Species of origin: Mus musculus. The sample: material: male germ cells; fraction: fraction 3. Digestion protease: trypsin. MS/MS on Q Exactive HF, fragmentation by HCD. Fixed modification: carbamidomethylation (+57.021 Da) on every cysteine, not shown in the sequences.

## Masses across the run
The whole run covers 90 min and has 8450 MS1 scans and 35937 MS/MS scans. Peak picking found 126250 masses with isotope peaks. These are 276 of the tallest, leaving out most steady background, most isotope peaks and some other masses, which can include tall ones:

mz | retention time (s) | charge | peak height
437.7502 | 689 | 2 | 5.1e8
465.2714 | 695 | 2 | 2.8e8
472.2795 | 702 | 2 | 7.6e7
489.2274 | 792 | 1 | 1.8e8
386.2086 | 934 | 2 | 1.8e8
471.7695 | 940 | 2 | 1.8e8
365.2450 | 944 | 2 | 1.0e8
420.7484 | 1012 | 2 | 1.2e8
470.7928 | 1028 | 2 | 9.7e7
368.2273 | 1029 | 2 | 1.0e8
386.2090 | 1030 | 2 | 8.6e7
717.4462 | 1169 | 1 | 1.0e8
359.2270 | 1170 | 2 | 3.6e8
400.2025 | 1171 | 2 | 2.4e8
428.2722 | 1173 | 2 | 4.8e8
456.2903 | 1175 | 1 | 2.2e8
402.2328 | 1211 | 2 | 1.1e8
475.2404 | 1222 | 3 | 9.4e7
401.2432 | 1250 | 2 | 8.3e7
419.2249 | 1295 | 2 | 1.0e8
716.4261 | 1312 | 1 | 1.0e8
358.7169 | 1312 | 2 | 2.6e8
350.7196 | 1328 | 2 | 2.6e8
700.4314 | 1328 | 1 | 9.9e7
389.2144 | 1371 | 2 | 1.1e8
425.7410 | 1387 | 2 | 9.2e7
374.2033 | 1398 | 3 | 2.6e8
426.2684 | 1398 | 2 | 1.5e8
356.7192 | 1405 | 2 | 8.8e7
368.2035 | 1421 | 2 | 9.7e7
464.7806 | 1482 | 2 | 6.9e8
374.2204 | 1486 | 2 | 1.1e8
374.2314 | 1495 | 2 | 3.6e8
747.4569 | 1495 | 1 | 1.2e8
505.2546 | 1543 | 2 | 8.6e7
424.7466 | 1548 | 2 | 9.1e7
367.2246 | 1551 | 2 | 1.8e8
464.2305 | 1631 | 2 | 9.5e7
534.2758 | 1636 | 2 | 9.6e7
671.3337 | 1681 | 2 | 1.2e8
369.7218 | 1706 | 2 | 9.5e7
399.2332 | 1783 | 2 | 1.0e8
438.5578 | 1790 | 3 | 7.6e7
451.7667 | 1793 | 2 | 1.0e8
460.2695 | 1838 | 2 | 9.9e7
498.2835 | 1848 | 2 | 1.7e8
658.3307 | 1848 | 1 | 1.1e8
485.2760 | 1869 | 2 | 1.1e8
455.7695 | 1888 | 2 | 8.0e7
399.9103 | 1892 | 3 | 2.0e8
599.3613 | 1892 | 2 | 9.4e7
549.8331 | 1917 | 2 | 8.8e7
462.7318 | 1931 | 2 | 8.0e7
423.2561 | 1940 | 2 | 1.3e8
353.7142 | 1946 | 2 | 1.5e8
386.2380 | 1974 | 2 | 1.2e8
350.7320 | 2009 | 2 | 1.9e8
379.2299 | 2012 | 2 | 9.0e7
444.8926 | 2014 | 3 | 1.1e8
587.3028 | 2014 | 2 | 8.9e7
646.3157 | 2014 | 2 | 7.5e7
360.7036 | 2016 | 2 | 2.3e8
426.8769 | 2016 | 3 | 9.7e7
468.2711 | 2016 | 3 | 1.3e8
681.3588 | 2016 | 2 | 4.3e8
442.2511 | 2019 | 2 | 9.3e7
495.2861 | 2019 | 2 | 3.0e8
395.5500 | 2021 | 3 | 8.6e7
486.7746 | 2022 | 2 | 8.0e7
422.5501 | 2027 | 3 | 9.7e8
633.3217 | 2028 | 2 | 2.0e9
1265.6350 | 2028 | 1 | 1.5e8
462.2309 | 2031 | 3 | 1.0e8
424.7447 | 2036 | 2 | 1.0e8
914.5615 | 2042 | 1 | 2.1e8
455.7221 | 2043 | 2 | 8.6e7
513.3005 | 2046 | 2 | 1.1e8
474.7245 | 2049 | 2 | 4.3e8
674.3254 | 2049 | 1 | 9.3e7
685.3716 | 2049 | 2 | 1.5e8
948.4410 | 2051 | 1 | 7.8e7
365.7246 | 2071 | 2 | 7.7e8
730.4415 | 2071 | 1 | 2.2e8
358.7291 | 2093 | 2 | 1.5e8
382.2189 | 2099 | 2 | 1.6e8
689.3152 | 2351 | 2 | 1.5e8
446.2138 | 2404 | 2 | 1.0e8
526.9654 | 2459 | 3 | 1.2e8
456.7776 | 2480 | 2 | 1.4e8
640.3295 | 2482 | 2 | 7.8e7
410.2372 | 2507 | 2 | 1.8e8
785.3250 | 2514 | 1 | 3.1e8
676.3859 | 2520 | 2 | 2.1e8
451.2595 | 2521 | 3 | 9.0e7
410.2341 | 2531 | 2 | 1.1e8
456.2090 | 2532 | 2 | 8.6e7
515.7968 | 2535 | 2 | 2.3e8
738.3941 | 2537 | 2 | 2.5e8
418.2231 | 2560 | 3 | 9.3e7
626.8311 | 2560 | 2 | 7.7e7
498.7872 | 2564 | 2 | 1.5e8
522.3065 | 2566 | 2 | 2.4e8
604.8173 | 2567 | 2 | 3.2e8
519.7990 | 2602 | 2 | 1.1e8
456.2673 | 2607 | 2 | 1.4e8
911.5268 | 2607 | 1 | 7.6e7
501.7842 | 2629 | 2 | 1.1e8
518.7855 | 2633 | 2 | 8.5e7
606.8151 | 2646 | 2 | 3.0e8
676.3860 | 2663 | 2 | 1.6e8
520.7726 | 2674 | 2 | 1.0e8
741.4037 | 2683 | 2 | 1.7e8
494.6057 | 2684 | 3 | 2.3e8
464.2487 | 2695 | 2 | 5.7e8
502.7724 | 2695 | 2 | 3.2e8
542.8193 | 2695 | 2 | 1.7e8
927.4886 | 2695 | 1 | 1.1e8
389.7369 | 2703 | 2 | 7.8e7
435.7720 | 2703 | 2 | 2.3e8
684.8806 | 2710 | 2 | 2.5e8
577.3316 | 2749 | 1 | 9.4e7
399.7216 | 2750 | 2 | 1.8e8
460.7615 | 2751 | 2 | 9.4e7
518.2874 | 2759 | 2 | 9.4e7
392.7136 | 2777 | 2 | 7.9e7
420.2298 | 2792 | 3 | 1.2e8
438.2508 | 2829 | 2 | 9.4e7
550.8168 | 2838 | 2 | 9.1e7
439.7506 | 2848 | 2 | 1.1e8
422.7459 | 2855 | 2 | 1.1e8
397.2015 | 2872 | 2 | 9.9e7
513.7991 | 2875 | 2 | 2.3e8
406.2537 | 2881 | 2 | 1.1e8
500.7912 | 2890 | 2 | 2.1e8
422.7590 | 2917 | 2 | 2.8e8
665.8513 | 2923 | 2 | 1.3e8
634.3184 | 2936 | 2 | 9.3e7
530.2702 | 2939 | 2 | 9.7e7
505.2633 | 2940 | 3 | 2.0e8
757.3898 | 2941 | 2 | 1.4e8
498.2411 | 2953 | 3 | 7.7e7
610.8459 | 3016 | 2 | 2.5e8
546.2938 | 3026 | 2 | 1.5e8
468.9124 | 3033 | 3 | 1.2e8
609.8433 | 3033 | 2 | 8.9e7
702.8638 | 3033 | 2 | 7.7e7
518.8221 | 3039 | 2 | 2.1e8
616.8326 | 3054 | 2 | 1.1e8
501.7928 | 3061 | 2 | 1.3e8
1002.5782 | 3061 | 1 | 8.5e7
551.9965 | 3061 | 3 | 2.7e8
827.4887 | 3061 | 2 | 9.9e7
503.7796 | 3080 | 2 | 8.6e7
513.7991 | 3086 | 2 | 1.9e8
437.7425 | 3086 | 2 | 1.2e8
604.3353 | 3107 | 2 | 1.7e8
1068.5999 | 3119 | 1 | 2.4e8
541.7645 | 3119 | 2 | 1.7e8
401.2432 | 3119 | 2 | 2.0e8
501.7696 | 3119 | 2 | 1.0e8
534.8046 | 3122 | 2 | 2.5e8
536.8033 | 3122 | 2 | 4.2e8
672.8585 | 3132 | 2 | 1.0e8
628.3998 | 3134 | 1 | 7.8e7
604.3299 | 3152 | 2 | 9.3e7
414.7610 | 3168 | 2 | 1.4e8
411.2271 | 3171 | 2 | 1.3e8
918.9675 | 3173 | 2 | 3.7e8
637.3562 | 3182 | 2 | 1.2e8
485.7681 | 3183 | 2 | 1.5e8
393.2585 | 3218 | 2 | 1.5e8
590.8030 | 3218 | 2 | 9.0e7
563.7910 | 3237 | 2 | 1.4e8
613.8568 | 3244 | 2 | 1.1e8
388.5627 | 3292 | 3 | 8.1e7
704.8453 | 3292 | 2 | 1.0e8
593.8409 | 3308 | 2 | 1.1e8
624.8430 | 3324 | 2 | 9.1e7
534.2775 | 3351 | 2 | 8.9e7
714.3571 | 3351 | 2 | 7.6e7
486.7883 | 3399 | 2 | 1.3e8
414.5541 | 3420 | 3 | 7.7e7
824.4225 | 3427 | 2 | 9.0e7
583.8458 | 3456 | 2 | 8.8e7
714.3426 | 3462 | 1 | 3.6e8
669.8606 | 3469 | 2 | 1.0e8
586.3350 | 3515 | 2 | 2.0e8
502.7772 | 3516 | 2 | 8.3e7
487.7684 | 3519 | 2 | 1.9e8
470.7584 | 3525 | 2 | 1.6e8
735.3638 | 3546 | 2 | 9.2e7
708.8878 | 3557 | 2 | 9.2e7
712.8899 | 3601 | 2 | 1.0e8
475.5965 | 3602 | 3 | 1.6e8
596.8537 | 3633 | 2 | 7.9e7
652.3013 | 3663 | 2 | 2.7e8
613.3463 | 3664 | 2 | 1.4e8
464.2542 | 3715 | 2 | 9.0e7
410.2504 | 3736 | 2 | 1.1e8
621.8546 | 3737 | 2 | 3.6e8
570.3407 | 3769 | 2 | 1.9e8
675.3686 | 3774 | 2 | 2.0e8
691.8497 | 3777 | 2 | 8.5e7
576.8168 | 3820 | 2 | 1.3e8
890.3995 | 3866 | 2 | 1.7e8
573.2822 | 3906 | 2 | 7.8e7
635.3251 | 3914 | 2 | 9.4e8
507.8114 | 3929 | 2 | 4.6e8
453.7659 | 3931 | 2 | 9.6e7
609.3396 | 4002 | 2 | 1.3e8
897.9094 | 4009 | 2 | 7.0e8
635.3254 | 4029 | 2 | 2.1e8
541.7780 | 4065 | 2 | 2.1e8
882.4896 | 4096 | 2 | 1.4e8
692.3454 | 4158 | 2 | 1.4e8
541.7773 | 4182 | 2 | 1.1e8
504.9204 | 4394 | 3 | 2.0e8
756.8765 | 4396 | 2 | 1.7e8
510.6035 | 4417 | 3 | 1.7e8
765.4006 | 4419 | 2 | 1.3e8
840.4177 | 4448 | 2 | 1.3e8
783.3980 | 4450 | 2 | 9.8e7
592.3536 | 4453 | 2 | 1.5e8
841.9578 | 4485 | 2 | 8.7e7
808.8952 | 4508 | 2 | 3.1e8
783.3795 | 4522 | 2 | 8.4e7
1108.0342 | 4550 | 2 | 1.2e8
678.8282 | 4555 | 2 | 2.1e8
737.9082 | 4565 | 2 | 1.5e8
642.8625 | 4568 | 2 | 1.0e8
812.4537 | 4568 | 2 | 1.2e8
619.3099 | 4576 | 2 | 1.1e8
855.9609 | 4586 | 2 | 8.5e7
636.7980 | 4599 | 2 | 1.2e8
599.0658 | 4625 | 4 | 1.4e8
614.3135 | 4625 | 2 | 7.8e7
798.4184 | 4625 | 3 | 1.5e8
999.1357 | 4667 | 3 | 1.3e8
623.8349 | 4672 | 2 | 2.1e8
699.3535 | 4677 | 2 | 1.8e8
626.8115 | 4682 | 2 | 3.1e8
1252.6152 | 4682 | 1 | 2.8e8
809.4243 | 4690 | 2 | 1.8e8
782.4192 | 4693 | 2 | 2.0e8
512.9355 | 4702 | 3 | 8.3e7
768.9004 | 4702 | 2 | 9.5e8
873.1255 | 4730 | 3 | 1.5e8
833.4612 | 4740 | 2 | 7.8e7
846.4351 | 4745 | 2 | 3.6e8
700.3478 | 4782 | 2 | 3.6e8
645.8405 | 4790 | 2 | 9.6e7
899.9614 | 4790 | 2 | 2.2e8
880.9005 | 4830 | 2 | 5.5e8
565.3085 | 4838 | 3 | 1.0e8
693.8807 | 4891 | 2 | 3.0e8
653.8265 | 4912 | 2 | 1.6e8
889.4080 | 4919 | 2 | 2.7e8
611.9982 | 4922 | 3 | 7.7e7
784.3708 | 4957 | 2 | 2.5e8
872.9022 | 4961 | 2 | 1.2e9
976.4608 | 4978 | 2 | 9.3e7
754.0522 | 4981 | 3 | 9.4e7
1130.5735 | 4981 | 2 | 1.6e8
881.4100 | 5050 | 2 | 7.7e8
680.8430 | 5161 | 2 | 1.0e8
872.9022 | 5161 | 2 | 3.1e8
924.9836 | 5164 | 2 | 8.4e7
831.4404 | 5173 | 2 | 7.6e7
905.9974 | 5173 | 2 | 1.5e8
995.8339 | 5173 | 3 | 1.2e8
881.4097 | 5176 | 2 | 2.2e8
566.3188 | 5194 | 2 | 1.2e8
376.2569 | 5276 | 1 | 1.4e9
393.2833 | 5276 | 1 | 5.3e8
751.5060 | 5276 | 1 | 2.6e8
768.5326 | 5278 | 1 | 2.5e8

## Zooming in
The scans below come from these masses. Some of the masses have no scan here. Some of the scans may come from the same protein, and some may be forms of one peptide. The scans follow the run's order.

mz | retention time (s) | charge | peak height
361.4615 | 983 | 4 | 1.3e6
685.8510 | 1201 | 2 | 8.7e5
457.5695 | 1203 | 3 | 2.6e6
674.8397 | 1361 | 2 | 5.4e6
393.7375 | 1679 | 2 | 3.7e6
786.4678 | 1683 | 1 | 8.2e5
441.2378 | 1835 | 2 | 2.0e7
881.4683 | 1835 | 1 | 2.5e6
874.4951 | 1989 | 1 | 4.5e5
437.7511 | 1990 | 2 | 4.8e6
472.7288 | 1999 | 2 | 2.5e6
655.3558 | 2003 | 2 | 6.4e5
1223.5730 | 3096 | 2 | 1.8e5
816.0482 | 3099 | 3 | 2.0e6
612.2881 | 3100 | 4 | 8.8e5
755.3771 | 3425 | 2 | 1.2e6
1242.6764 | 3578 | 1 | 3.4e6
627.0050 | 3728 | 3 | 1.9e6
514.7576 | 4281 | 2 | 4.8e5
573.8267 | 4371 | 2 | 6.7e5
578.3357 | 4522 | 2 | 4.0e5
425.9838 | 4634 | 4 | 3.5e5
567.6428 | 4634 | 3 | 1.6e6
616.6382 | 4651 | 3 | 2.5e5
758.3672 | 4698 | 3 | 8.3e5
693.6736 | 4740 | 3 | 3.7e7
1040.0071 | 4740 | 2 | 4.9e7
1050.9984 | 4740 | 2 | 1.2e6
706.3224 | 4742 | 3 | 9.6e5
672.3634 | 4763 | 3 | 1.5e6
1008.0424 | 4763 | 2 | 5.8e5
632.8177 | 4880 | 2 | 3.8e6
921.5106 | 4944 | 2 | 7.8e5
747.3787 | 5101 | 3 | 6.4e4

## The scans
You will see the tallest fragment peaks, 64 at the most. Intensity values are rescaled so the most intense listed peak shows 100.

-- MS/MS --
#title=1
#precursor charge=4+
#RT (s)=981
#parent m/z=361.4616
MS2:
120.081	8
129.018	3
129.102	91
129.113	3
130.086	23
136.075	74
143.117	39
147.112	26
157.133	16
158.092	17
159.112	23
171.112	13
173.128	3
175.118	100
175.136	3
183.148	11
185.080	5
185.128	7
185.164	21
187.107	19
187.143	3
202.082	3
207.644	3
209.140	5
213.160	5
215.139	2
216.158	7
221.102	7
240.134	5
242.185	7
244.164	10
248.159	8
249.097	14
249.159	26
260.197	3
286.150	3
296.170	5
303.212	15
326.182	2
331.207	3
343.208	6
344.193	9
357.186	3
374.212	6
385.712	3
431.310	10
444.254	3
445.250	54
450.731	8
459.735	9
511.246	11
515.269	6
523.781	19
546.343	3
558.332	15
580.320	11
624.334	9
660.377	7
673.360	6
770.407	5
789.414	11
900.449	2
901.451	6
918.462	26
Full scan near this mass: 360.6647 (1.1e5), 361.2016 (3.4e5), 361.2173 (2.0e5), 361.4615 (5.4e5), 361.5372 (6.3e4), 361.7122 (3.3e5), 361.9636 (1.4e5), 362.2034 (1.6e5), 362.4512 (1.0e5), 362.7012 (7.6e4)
Explained peaks: no ion series assigned
First choice: unassigned

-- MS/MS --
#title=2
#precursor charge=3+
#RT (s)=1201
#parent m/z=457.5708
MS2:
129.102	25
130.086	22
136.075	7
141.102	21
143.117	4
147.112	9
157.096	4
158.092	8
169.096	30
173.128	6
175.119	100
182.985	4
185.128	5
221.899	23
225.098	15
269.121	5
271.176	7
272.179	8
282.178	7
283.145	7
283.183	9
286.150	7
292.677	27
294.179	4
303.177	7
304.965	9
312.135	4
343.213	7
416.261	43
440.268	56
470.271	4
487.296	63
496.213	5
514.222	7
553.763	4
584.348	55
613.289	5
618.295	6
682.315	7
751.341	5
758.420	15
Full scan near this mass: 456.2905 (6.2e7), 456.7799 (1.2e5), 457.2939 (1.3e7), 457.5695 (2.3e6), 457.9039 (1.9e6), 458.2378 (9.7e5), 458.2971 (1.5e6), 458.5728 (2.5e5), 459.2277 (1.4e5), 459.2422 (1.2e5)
Explained peaks: internal PA-CO at 141.102, y1-NH3 at 158.092, internal PA at 169.096, y1 at 175.119, internal AL at 185.128, internal SH at 225.098, internal PAL at 282.178, y2-NH3 at 286.150, y5++ at 292.677, y2 at 303.177, y3 at 416.261, y4-NH3 at 470.271, y4 at 487.296, b5-H2O at 496.213, b5 at 514.222, y5 at 584.348, b6 at 613.289, b7-H2O at 682.315, y7 at 758.420
First choice: TTSHSVSSPALQR 99%
Source protein: Predicted gene, 61616 (Gm61616, A0ABA7IXC9)

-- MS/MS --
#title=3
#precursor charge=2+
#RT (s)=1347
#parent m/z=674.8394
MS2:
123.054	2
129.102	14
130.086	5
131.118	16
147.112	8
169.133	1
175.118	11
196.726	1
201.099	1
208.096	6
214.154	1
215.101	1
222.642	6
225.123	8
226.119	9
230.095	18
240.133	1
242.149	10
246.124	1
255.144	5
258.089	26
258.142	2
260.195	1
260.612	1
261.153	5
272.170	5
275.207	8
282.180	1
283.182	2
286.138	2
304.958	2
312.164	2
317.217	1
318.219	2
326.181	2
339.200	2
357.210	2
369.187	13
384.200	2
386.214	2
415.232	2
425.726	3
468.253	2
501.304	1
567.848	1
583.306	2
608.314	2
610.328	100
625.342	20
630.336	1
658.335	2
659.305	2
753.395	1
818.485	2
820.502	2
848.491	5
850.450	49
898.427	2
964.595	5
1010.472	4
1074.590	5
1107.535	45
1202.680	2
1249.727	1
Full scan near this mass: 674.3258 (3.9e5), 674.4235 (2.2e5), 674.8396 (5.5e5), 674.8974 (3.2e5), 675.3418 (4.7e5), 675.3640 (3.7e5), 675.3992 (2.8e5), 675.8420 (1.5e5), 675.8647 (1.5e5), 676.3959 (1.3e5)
Explained peaks: y1 at 175.118, a2 at 214.154, b2-NH3 at 225.123, b2 at 242.149, y2-NH3 at 255.144, y2 at 272.170, b3 at 339.200, y7++ at 425.726, y5-NH3 at 608.314, y5 at 625.342, y6 at 753.395, y7 at 850.450, y8 at 1010.472, y9 at 1107.535
First choice: LQPCPQPQQPR 99%
Source protein: Predicted gene, 61616 (Gm61616, A0ABA7IXC9)

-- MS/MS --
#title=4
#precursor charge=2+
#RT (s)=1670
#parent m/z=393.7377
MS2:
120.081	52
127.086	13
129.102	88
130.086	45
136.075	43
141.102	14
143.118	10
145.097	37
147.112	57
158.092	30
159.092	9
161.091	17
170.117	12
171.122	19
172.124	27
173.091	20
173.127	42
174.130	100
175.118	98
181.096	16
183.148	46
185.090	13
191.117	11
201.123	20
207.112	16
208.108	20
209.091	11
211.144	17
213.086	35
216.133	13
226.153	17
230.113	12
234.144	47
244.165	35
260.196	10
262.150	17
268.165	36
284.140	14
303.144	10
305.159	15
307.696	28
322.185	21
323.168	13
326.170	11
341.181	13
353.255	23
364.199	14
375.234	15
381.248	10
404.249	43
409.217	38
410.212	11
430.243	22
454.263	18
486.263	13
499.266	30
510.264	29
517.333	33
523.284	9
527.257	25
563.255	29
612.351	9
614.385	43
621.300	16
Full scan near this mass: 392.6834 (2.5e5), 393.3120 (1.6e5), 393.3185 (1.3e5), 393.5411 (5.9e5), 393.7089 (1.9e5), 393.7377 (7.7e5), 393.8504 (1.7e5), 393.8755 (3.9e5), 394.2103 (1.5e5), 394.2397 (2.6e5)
Explained peaks: y1-H2O at 129.102, y1-NH3 at 130.086, a2 at 145.097, y1 at 147.112, b2 at 173.091, y2-H2O at 216.133, y2 at 234.144, internal PLG at 268.165, y6++ at 307.696, internal PLGI at 381.248, y4 at 404.249, y5 at 517.333, y6 at 614.385
First choice: ATPLGISK 98%
Source protein: Intraflagellar transport protein 122 homolog (Ift122, Q6NWV3)

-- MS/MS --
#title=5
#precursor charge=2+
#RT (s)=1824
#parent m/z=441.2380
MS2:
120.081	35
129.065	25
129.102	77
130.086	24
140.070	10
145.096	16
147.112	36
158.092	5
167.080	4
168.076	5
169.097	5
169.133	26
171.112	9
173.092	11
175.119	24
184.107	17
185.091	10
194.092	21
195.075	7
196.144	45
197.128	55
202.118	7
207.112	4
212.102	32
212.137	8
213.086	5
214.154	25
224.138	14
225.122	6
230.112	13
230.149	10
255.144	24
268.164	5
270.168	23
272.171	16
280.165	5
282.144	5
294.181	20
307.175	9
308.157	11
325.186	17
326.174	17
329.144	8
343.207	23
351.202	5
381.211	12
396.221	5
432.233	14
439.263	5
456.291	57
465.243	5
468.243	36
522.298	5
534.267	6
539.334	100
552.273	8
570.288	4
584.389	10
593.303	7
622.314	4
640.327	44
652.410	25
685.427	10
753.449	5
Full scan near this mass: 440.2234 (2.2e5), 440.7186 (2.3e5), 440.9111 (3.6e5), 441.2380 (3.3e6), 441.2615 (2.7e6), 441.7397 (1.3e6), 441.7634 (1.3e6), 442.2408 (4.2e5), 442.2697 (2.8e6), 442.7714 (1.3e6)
Explained peaks: F immonium at 120.081, y1-H2O at 129.102, y1-NH3 at 130.086, y1 at 147.112, a2 at 214.154, b2-H2O at 224.138, b2-NH3 at 225.122, y2 at 294.181, b3-H2O at 325.186, b3-NH3 at 326.174, y3 at 381.211, b4-H2O at 396.221, precursor-H2O++ at 432.233, y4 at 468.243, b6-H2O at 570.288, y6-H2O at 622.314, y6 at 640.327
First choice: QITASSFK 99%
Source protein: Coagulation factor V (F5, O88783)

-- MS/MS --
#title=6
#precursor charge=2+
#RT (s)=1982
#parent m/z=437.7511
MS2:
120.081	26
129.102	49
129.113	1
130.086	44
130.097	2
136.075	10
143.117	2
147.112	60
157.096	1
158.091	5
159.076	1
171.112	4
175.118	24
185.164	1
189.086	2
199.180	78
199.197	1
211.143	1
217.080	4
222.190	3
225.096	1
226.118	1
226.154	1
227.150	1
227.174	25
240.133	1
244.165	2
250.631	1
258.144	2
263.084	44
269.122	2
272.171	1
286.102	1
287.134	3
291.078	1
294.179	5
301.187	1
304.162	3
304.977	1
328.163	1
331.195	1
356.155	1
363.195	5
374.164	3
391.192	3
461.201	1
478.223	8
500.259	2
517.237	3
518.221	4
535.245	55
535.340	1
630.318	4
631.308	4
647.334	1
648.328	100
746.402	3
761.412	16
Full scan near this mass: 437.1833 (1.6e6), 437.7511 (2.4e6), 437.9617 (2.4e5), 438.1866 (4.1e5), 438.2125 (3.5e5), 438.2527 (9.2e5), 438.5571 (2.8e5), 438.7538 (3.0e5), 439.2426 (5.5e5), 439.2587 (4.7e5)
Explained peaks: R immonium at 129.113, internal LG-CO at 143.117, y1-NH3 at 158.091, internal LG at 171.112, y1 at 175.118, internal SE-CO at 189.086, a2 at 199.180, internal SE at 217.080, b2 at 227.174, internal LGS-H2O at 240.133, internal LGS at 258.144, y2-NH3 at 287.134, y2 at 304.162, y3-NH3 at 374.164, y3 at 391.192, y4-NH3 at 461.201, y4 at 478.223, y5-H2O at 517.237, y5-NH3 at 518.221, y5 at 535.245, y6-H2O at 630.318, y6-NH3 at 631.308, y6 at 648.328, y7 at 761.412
First choice: LLLGSSER 99%
Source protein: HAUS augmin-like complex subunit 5 (Haus5, Q9D786)

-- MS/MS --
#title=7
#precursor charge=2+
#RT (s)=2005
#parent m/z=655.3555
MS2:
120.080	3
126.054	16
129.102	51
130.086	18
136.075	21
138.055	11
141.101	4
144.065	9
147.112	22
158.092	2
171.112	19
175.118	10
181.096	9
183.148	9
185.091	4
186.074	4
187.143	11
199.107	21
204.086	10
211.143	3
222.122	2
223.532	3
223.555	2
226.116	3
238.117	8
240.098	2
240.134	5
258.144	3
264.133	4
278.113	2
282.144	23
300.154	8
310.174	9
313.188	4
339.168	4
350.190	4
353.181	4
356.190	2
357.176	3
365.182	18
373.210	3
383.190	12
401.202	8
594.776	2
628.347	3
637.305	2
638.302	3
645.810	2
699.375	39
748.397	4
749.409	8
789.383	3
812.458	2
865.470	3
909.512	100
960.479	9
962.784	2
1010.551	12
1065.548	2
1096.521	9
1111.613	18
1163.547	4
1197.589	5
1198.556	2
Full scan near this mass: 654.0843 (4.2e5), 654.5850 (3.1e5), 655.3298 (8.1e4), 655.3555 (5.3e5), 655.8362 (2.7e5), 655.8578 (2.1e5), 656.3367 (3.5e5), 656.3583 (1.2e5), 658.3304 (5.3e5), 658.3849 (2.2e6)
Explained peaks: y1-NH3 at 158.092, a2 at 171.112, y1 at 175.118, b2-H2O at 181.096, internal PL-CO at 183.148, b2 at 199.107, internal PL at 211.143, internal PQ at 226.116, b3-H2O at 282.144, b3 at 300.154, y6++ at 350.190, y3-NH3 at 356.190, a4 at 373.210, b4-H2O at 383.190, b4 at 401.202, y6 at 699.375, y7 at 812.458, y8 at 909.512, y9 at 1010.551, y10 at 1111.613
First choice: TPTTPLPQTPTR 99%
Source protein: Fibroblast growth factor receptor substrate 2 (Frs2, Q8C180)

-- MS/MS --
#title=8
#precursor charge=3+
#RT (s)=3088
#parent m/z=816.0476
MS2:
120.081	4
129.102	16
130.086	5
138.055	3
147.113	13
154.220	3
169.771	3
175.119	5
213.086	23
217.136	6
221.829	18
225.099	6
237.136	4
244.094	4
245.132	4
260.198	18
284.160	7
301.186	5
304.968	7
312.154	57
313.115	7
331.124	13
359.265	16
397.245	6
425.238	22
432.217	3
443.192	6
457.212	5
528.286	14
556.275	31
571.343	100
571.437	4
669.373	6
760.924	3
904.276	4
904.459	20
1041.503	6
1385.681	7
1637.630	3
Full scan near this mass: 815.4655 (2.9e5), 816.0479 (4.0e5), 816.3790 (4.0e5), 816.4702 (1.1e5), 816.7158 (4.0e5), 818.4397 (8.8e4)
Explained peaks: y1 at 175.119, b3-H2O at 313.115, b3 at 331.124, y4 at 432.217, y9 at 904.459, y10 at 1041.503, y14 at 1385.681
First choice: DSQMYLSHVASSVHSQASVAGER 90%
Source protein: Predicted gene, 61616 (Gm61616, A0ABA7IXC9)

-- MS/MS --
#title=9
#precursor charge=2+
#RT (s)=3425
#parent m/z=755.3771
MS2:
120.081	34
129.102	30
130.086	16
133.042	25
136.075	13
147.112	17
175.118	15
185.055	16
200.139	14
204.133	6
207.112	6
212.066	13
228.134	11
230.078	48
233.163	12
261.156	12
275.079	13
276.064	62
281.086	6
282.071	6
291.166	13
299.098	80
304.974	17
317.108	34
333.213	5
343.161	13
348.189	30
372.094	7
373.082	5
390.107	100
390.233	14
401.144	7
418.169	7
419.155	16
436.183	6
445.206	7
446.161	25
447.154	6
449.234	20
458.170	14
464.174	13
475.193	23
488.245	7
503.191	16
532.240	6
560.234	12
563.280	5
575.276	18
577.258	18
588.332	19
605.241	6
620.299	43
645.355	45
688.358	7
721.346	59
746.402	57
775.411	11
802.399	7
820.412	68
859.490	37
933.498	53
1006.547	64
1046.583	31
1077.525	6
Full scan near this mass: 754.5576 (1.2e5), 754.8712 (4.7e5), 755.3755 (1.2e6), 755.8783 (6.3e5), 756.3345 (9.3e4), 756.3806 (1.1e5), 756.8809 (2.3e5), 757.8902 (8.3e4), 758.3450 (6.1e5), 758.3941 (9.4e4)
Explained peaks: F immonium at 120.081, y1-H2O at 129.102, y1-NH3 at 130.086, y1 at 147.112, y2 at 204.133, b2-H2O at 212.066, b2 at 230.078, y3 at 291.166, b3-H2O at 299.098, b3 at 317.108, y4 at 348.189, a4 at 436.183, b4-H2O at 446.161, b4-NH3 at 447.154, y5 at 449.234, b4 at 464.174, b5-NH3 at 560.234, y6 at 563.280, b5 at 577.258, y7 at 620.299, y8 at 721.346, y9-H2O at 802.399, y9 at 820.412, y10 at 933.498, y11 at 1046.583
First choice: DNSFLIVTGNTGSGK 99%
Source protein: Probable ATP-dependent RNA helicase DHX40 (Dhx40, Q6PE54)
Apparently also in the isolation window: VAGHPDVVINNAAGNFISPSER/3 at m/z 755.38, with y1 at 175.118, b3 at 228.134, y4 at 488.245, y5 at 575.276, y6 at 688.358, b8 at 775.411, y10 at 1077.525

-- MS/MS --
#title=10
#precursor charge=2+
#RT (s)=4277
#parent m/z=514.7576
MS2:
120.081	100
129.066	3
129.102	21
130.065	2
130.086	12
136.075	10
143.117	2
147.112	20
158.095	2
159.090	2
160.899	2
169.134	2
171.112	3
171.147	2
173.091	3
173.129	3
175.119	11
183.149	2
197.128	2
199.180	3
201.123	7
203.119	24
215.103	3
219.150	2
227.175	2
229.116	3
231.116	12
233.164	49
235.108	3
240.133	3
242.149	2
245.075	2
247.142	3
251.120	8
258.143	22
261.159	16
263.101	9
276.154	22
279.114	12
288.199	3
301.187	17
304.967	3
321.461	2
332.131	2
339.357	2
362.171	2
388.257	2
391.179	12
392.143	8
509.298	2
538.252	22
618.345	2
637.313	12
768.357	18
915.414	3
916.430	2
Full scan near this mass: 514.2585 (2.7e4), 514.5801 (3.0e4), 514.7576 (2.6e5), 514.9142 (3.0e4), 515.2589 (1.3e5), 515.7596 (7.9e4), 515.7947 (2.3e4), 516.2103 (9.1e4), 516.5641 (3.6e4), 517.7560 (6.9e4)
Explained peaks: F immonium at 120.081, y1-H2O at 129.102, y1-NH3 at 130.086, y1 at 147.112, internal MV-CO at 203.119, internal VF-CO at 219.150, internal MV at 231.116, a2 at 233.164, internal FD-CO at 235.108, internal DE at 245.075, internal VF at 247.142, internal FM-CO at 251.120, y2-H2O at 258.143, b2 at 261.159, internal FD at 263.101, y2 at 276.154, internal FM at 279.114, internal VFD at 362.171, y3 at 391.179, internal FDE at 392.143, y4 at 538.252, y5 at 637.313, y6 at 768.357, y7 at 915.414
First choice: LFMVFDEK 99%
Source protein: Coagulation factor V (F5, O88783)

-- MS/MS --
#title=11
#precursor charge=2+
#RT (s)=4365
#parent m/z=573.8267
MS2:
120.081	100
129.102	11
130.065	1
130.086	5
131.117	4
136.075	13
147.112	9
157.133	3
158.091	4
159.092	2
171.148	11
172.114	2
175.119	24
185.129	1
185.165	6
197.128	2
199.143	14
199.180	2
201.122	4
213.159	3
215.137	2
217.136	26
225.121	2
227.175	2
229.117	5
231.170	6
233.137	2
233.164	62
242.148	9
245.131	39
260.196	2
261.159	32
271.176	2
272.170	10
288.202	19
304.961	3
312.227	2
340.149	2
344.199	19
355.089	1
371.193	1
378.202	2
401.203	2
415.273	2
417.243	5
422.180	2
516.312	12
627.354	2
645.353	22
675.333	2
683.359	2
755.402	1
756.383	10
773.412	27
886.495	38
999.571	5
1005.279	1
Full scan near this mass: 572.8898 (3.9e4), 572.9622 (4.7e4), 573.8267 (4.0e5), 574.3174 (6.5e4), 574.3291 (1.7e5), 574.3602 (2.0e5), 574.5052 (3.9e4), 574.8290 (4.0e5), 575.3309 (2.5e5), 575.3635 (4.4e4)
Explained peaks: F immonium at 120.081, y1-NH3 at 158.091, y1 at 175.119, internal LL-CO at 199.180, internal EV-CO at 201.122, internal LL at 227.175, internal EV at 229.117, a2 at 233.164, internal LQ at 242.148, b2 at 261.159, y2-NH3 at 271.176, y2 at 288.202, internal LQE at 371.193, y6-H2O++ at 378.202, y3 at 417.243, y4 at 516.312, y5 at 645.353, y6-H2O at 755.402, y6-NH3 at 756.383, y6 at 773.412, y7 at 886.495, y8 at 999.571
First choice: FLLQEVELR 99%
Source protein: Zinc finger CCCH-type antiviral protein 1-like (Zc3hav1l, Q8BFR1)

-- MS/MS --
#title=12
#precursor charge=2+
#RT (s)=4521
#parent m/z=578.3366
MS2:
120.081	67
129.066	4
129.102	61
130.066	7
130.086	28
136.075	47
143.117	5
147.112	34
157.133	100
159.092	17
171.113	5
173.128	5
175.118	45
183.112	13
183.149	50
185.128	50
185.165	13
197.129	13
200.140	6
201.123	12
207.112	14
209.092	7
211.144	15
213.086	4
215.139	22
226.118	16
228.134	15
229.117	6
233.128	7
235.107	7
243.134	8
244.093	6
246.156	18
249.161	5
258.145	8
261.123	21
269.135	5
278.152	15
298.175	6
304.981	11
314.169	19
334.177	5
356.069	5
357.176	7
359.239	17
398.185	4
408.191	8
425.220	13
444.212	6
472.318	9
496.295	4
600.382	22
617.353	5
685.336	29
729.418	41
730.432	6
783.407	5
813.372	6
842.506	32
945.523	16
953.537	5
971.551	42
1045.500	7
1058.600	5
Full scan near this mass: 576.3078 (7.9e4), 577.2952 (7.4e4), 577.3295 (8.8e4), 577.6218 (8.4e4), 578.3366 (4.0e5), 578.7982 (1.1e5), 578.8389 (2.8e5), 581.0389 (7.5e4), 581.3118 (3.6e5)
Explained peaks: no ion series assigned
First choice: none found

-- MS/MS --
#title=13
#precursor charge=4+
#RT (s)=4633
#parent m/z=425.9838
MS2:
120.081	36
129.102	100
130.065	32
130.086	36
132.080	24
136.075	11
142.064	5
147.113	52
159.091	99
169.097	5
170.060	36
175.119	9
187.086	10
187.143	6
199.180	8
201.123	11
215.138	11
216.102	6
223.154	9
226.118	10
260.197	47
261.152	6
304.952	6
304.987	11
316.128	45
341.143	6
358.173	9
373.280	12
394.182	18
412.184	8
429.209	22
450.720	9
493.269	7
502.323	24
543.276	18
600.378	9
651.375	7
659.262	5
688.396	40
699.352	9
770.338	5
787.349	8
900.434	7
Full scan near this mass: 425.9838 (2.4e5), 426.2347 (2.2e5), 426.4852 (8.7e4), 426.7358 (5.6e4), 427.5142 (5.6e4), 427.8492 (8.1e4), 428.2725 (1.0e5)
Explained peaks: y1-H2O at 129.102, y1-NH3 at 130.086, y1 at 147.113, W immonium at 159.091, y3++ at 187.143, b2-NH3 at 226.118, y2 at 260.197, internal WE at 316.128, b3-NH3 at 341.143, b3 at 358.173, y3 at 373.280, b7++ at 394.182, internal IWE at 429.209, b8++ at 450.720, y4 at 502.323, y5 at 688.396, b7-NH3 at 770.338, b7 at 787.349, b8 at 900.434
First choice: KNN(+0.98)GKEDLIWEILK 90%; or KN(+0.98)NGKEDLIWEILK 5%
Source protein: Serotransferrin (Tf, Q921I1)

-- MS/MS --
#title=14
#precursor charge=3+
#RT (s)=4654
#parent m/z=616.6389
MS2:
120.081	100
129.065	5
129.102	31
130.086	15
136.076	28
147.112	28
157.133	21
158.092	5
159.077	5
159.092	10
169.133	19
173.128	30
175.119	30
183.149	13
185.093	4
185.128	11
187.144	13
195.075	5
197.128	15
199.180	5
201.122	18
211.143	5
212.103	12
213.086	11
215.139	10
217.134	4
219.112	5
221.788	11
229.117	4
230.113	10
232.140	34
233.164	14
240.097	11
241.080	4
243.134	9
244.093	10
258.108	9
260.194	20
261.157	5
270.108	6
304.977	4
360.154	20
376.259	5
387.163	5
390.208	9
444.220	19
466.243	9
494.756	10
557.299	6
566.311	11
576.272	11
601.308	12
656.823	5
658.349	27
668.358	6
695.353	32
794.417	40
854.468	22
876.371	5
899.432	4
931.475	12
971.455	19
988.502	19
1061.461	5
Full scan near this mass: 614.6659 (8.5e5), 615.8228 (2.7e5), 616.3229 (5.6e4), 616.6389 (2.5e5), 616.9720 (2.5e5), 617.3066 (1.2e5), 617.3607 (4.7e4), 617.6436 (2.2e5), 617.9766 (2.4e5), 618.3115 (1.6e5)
Explained peaks: F immonium at 120.081, y1-NH3 at 158.092, y1 at 175.119, a2 at 230.113, b2-H2O at 240.097, b2-NH3 at 241.080, internal EGG at 244.093, b2 at 258.108, b3-H2O at 387.163, y7++ at 466.243, y8++ at 494.756, y4 at 566.311, y11++ at 601.308, y12-H2O++ at 656.823, y5 at 695.353, y6 at 794.417, b9-H2O at 899.432, y7 at 931.475, y8 at 988.502
First choice: QEFLEGGVGHVEMLFR 99%
Source protein: WD repeat domain phosphoinositide-interacting protein 3 (Wdr45b, Q9CR39)

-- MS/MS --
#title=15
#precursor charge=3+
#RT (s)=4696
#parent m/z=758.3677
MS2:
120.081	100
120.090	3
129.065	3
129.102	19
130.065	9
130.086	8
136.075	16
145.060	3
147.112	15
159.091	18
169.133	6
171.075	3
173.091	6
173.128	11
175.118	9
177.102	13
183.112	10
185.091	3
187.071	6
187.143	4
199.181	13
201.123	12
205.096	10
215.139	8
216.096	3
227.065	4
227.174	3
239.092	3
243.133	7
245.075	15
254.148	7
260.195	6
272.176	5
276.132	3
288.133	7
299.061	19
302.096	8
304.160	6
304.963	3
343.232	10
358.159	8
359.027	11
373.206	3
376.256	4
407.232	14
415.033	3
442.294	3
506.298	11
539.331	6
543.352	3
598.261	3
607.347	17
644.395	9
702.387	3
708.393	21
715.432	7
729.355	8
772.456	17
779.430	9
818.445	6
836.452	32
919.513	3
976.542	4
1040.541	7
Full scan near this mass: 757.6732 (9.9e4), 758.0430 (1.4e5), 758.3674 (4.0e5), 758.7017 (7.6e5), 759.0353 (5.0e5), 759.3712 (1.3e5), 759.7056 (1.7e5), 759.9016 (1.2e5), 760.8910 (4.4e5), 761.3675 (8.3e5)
Explained peaks: F immonium at 120.081, internal GA at 129.065, y1-H2O at 129.102, y1-NH3 at 130.086, y1 at 147.112, W immonium at 159.091, internal AT at 173.091, a2 at 173.128, internal GF-CO at 177.102, b2-H2O at 183.112, internal EG at 187.071, b2 at 201.123, internal GF at 205.096, internal LE-CO at 215.139, internal ED-H2O at 227.065, internal LE at 243.133, internal ED at 245.075, b3-H2O at 254.148, y2 at 260.195, internal FGA at 276.132, internal TW at 288.133, internal DEG at 302.096, y3-CH4SO at 343.232, internal LED at 358.159, b4 at 373.206, y3 at 407.232, y4 at 506.298, y5-CH4SO at 543.352, y5 at 607.347, y6-CH4SO at 644.395, y6 at 708.393, y7-CH4SO at 715.432, b7-H2O at 729.355, y8-CH4SO at 772.456, y7 at 779.430, y8-H2O at 818.445, y8 at 836.452, y10-CH4SO at 976.542, y10 at 1040.541
First choice: LSATSTWLEDEGFGATTVM(+15.99)LK 99%
Source protein: Hypoxia up-regulated protein 1 (Hyou1, Q9JKR6)

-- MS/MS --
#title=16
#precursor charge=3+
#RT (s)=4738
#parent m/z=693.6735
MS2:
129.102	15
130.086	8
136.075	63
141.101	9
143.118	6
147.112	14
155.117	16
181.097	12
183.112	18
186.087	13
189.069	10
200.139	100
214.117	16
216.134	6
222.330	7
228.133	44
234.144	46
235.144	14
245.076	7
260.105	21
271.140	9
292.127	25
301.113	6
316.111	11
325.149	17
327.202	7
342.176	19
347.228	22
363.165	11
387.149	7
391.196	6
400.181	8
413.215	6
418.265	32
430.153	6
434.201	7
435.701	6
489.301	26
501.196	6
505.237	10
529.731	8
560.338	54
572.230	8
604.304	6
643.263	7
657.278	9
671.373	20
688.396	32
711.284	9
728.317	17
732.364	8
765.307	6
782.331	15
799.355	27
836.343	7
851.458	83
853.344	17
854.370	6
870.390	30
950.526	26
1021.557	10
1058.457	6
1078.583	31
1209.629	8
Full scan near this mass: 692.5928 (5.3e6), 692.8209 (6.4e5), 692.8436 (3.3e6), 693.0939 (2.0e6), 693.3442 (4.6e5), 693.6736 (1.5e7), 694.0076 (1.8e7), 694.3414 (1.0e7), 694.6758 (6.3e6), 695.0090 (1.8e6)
Explained peaks: y1-H2O at 129.102, y1-NH3 at 130.086, Y immonium at 136.075, y1 at 147.112, internal NA at 186.087, internal MG at 189.069, a2 at 200.139, internal AAA at 214.117, y2-H2O at 216.134, b2 at 228.133, y2 at 234.144, internal DE at 245.076, internal AMG at 260.105, internal QAA at 271.140, internal YQ at 292.127, internal NAD at 301.113, internal ADE at 316.111, b3-NH3 at 325.149, internal AAAL at 327.202, b3 at 342.176, y3 at 347.228, internal YQA at 363.165, internal ADEA at 387.149, internal VYQ at 391.196, b4 at 413.215, y4 at 418.265, internal NADE at 430.153, internal YQAA at 434.201, y5 at 489.301, y6 at 560.338, b6 at 657.278, y7-NH3 at 671.373, y7 at 688.396, b7 at 728.317, b8-NH3 at 782.331, b8 at 799.355, y8 at 851.458, b9 at 870.390, y9 at 950.526, y10 at 1021.557, b11 at 1058.457, y11 at 1078.583, y12 at 1209.629
First choice: NINADEAAAMGAVYQAAALSK 99%
Source protein: Hypoxia up-regulated protein 1 (Hyou1, Q9JKR6)

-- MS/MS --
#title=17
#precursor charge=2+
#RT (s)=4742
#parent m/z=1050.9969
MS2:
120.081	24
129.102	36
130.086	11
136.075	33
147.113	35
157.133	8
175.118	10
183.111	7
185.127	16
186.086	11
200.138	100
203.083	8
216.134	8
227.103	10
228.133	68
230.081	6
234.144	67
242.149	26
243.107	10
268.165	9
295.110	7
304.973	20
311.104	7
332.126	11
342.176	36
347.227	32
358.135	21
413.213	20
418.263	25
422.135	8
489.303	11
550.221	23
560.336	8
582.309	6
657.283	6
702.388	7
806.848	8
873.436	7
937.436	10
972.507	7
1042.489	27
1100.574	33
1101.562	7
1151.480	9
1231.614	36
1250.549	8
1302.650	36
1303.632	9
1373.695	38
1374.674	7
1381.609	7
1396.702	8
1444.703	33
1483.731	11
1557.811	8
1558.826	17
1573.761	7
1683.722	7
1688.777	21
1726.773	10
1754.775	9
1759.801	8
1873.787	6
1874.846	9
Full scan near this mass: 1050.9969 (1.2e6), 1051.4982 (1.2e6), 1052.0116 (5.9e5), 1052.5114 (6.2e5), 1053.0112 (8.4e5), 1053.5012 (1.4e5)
Explained peaks: no ion series assigned
First choice: no confident match

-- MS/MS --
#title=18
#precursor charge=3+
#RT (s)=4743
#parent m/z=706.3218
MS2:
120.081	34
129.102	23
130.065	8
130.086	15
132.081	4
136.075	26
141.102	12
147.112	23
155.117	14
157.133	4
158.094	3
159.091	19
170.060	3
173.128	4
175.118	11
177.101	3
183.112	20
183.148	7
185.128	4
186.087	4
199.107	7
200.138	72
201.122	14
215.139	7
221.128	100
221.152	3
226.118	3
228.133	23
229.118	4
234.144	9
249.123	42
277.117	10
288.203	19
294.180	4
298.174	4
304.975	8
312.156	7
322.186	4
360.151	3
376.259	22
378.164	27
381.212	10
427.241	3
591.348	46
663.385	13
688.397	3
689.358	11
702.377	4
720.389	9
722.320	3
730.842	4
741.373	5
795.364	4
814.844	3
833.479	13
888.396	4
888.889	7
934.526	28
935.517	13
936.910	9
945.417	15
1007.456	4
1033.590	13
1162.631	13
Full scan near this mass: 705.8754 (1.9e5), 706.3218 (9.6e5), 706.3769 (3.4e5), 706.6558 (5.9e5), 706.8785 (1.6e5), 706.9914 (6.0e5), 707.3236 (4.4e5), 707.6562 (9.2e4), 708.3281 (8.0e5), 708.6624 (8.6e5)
Explained peaks: no ion series assigned
First choice: no peptide assigned

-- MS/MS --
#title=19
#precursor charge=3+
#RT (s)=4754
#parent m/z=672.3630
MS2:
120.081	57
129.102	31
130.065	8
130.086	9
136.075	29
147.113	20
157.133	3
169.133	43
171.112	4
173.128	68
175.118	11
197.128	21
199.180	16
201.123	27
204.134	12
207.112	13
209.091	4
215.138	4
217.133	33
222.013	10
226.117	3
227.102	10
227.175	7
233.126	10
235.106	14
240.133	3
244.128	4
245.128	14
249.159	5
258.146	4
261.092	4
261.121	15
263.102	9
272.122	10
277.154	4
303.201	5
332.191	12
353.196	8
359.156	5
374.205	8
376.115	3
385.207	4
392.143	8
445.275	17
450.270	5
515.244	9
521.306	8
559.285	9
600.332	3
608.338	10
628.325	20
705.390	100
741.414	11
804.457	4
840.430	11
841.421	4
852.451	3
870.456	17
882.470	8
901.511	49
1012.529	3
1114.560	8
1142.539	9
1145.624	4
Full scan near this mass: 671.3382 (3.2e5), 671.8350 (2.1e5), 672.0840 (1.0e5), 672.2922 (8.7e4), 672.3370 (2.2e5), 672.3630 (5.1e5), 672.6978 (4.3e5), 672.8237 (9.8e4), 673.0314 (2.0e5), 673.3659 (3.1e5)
Explained peaks: F immonium at 120.081, y1-H2O at 129.102, y1-NH3 at 130.086, Y immonium at 136.075, y1 at 147.113, internal PV-CO at 169.133, internal LG at 171.112, internal PV at 197.128, internal LI-CO at 199.180, internal PF-CO at 217.133, b2-H2O at 226.117, b2-NH3 at 227.102, internal LI at 227.175, internal PY-CO at 233.126, b2 at 244.128, internal PF at 245.128, internal YL-CO at 249.159, y2-NH3 at 258.146, internal PY at 261.121, internal DGV at 272.122, internal YL at 277.154, y3 at 332.191, y6++ at 353.196, b3 at 359.156, internal PYL at 374.205, internal DGVL at 385.207, y4 at 445.275, b5 at 515.244, internal PYLGQ at 559.285, a6 at 600.332, y5 at 608.338, b6 at 628.325, y6 at 705.390, b7 at 741.414, y7 at 804.457, b8-H2O at 852.451, b8 at 870.456, y8 at 901.511, b10 at 1114.560, y10 at 1145.624
First choice: DKDGVLIEPFPVPYLGQK 99%
Source protein: Predicted gene, 61616 (Gm61616, A0ABA7IXC9)

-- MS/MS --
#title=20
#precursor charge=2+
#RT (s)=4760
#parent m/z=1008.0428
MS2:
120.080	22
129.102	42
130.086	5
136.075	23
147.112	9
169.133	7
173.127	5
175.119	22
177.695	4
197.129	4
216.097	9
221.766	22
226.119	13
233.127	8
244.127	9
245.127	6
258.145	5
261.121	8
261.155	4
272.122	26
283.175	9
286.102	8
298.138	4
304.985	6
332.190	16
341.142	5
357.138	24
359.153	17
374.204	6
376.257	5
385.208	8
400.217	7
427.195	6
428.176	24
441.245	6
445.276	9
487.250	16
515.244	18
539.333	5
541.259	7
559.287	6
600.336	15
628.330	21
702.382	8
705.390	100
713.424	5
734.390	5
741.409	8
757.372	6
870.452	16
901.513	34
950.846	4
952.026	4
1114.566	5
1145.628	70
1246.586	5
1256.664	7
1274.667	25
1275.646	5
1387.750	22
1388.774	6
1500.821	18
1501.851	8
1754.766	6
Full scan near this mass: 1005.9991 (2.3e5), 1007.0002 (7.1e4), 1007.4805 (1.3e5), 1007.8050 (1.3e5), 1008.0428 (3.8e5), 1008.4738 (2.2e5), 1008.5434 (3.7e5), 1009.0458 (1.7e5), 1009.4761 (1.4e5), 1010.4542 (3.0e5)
Same neutral mass as scan 19, at another charge and at about the same time. The peaks in common include scan 19's b8, b10, y1, y3, y4, y6, y8 and y10.
Explained peaks: F immonium at 120.080, y1-H2O at 129.102, y1-NH3 at 130.086, Y immonium at 136.075, y1 at 147.112, internal PV-CO at 169.133, internal PV at 197.129, b2-H2O at 226.119, internal PY-CO at 233.127, b2 at 244.127, internal PF at 245.127, y2-NH3 at 258.145, internal PY at 261.121, internal DGV at 272.122, y3 at 332.190, b3-H2O at 341.142, b3 at 359.153, internal PYL at 374.204, internal DGVL at 385.208, internal KDGV at 400.217, internal PFPV at 441.245, y4 at 445.276, a5 at 487.250, b5 at 515.244, internal PYLGQ at 559.287, a6 at 600.336, b6 at 628.330, y6 at 705.390, b7 at 741.409, b8 at 870.452, y8 at 901.513, b10 at 1114.566, y10 at 1145.628, y11-H2O at 1256.664, y11 at 1274.667, y12 at 1387.750, y13 at 1500.821
First choice: DKDGVLIEPFPVPYLGQK 99%
Source protein: Predicted gene, 61616 (Gm61616, A0ABA7IXC9)

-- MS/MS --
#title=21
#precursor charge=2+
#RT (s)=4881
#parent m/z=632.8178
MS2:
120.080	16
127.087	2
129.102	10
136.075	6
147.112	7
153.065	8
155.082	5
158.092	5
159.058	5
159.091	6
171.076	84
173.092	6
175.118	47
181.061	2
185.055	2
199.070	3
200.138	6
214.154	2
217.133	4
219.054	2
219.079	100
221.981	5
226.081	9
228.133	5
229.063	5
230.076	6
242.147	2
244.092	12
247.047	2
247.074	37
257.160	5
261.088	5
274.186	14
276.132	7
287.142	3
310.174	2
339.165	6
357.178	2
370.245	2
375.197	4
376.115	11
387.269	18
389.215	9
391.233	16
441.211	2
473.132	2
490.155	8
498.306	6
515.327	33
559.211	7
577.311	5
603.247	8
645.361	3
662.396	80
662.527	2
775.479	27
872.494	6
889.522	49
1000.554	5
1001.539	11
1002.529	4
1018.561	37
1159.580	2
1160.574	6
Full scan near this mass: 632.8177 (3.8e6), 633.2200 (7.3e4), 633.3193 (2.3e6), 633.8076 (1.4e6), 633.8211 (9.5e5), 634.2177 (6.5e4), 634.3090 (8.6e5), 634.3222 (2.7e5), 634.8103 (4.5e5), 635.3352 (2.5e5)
Explained peaks: F immonium at 120.080, y1-NH3 at 158.092, y1 at 175.118, internal NL-CO at 200.138, internal QL-CO at 214.154, a2 at 219.079, internal EN-H2O at 226.081, internal NL at 228.133, b2-H2O at 229.063, internal QL at 242.147, internal EN at 244.092, b2 at 247.074, y2-NH3 at 257.160, internal ME at 261.088, y2 at 274.186, internal FQ at 276.132, internal ENL-H2O at 339.165, internal ENL at 357.178, y3-NH3 at 370.245, b3 at 376.115, y3 at 387.269, internal LFQ at 389.215, b4-NH3 at 473.132, b4 at 490.155, y4-NH3 at 498.306, y4 at 515.327, b5 at 603.247, y5 at 662.396, y6 at 775.479, y7-NH3 at 872.494, y7 at 889.522, y8-H2O at 1000.554, y8-NH3 at 1001.539, y8 at 1018.561
First choice: DMENLFQLVR 99%
Source protein: ATP-dependent (S)-NAD(P)H-hydrate dehydratase (Naxd, Q9CZ42)

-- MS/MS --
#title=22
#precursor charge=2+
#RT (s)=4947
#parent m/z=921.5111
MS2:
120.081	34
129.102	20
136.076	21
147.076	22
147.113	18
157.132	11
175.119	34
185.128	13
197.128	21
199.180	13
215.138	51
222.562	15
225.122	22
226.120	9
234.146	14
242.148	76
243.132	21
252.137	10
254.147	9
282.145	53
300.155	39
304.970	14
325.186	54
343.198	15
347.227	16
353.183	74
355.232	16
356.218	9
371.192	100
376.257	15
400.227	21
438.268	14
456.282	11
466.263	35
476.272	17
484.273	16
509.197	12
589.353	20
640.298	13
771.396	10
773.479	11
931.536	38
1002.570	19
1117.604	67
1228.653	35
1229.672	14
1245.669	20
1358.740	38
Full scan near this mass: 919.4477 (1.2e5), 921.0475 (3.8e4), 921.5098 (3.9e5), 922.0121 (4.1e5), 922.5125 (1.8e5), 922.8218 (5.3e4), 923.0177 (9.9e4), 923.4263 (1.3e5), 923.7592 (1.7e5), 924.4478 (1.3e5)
Explained peaks: y1-H2O at 129.102, y1 at 147.113, internal AI-CO at 157.132, internal AI at 185.128, a2 at 215.138, b2-H2O at 225.122, y2 at 234.146, internal LQ at 242.148, b2 at 243.132, b3-H2O at 282.145, b3 at 300.155, a4 at 343.198, y3 at 347.227, b4-H2O at 353.183, internal ILQ at 355.232, internal ILE at 356.218, b4 at 371.192, a5 at 456.282, b5-H2O at 466.263, y4 at 476.272, b5 at 484.273, y5 at 589.353, y7 at 773.479, y9 at 931.536, y10 at 1002.570, y11 at 1117.604, y12-NH3 at 1228.653, y12 at 1245.669, y13 at 1358.740
First choice: EIGAILQN(+0.98)AGTAILELSK 99%
Source protein: Mediator of RNA polymerase II transcription subunit 11 (Med11, Q9D8C6)

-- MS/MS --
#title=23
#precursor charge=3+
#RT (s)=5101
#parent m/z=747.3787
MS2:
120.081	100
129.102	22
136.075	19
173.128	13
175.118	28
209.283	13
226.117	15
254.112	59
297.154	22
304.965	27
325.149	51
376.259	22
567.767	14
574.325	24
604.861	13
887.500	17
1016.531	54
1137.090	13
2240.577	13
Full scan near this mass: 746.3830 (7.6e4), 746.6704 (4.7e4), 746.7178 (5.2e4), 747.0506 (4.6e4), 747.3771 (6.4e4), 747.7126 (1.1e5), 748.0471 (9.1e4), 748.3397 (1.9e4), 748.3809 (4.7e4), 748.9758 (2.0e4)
Explained peaks: F immonium at 120.081, y1 at 175.118, a3 at 226.117, b3 at 254.112, a4 at 297.154, b4 at 325.149, y5 at 574.325, y9 at 1016.531
First choice: (-17.03)-QAAAFTTSVQHVEAELSAQIR 90%
Source protein: Mediator of RNA polymerase II transcription subunit 11 (Med11, Q9D8C6)

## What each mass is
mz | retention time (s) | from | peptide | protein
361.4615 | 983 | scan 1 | no label | -
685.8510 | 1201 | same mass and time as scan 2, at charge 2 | TTSHSVSSPALQR | Predicted gene, 61616 (A0ABA7IXC9)
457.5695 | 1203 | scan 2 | TTSHSVSSPALQR | Predicted gene, 61616 (A0ABA7IXC9)
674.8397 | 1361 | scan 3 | LQPCPQPQQPR | Predicted gene, 61616 (A0ABA7IXC9)
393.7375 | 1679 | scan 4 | ATPLGISK | Ift122
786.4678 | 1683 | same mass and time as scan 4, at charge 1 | ATPLGISK | Ift122
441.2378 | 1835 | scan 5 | QITASSFK | F5
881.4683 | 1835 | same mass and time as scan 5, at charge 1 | QITASSFK | F5
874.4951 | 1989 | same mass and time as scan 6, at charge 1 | LLLGSSER | Haus5
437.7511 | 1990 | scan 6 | LLLGSSER | Haus5
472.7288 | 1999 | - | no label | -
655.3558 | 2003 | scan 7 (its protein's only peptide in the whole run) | TPTTPLPQTPTR | Frs2 (rests on one peptide)
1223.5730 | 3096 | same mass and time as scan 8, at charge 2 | DSQMYLSHVASSVHSQASVAGER | Predicted gene, 61616 (A0ABA7IXC9)
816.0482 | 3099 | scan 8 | DSQMYLSHVASSVHSQASVAGER | Predicted gene, 61616 (A0ABA7IXC9)
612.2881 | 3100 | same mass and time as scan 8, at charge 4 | DSQMYLSHVASSVHSQASVAGER | Predicted gene, 61616 (A0ABA7IXC9)
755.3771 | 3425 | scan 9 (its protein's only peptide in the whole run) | DNSFLIVTGNTGSGK | Dhx40 (rests on one peptide)
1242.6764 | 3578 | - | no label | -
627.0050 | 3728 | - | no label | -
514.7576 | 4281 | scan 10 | LFMVFDEK | F5
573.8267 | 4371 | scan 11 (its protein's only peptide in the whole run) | FLLQEVELR | Zc3hav1l (rests on one peptide)
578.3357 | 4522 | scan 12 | no label | -
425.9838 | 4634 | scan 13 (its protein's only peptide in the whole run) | KNN(+0.98)GKEDLIWEILK (site uncertain) | Tf (rests on one peptide)
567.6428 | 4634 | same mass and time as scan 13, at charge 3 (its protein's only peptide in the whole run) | KNN(+0.98)GKEDLIWEILK (site uncertain) | Tf (rests on one peptide)
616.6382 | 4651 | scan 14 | QEFLEGGVGHVEMLFR | Wdr45b
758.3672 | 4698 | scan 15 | LSATSTWLEDEGFGATTVM(+15.99)LK | Hyou1
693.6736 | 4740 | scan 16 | NINADEAAAMGAVYQAAALSK | Hyou1
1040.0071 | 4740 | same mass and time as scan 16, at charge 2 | NINADEAAAMGAVYQAAALSK | Hyou1
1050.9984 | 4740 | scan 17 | no label | -
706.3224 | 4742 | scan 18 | no label | -
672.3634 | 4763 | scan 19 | DKDGVLIEPFPVPYLGQK | Predicted gene, 61616 (A0ABA7IXC9)
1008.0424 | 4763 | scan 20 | DKDGVLIEPFPVPYLGQK | Predicted gene, 61616 (A0ABA7IXC9)
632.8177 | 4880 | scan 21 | DMENLFQLVR | Naxd
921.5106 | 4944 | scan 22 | EIGAILQN(+0.98)AGTAILELSK | Med11
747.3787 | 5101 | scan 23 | (-17.03)-QAAAFTTSVQHVEAELSAQIR | Med11

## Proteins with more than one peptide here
- Scans 2, 3, 8, 19 and 20: 4 peptides of Predicted gene, 61616 (Gm61616, A0ABA7IXC9). These scans cover residues 93-110, 407-429, 472-484 and 686-696 of its 965 residues.
- Scans 5 and 10: 2 peptides of Coagulation factor V (F5, O88783). These scans cover residues 1732-1739 and 2040-2047 of its 2183 residues.
- Scans 15 and 16: 2 peptides of Hypoxia up-regulated protein 1 (Hyou1, Q9JKR6). These scans cover residues 408-428 and 775-795 of its 999 residues.
- Scans 22 and 23: 2 peptides of Mediator of RNA polymerase II transcription subunit 11 (Med11, Q9D8C6). These scans cover residues 20-37 and 48-68 of its 117 residues.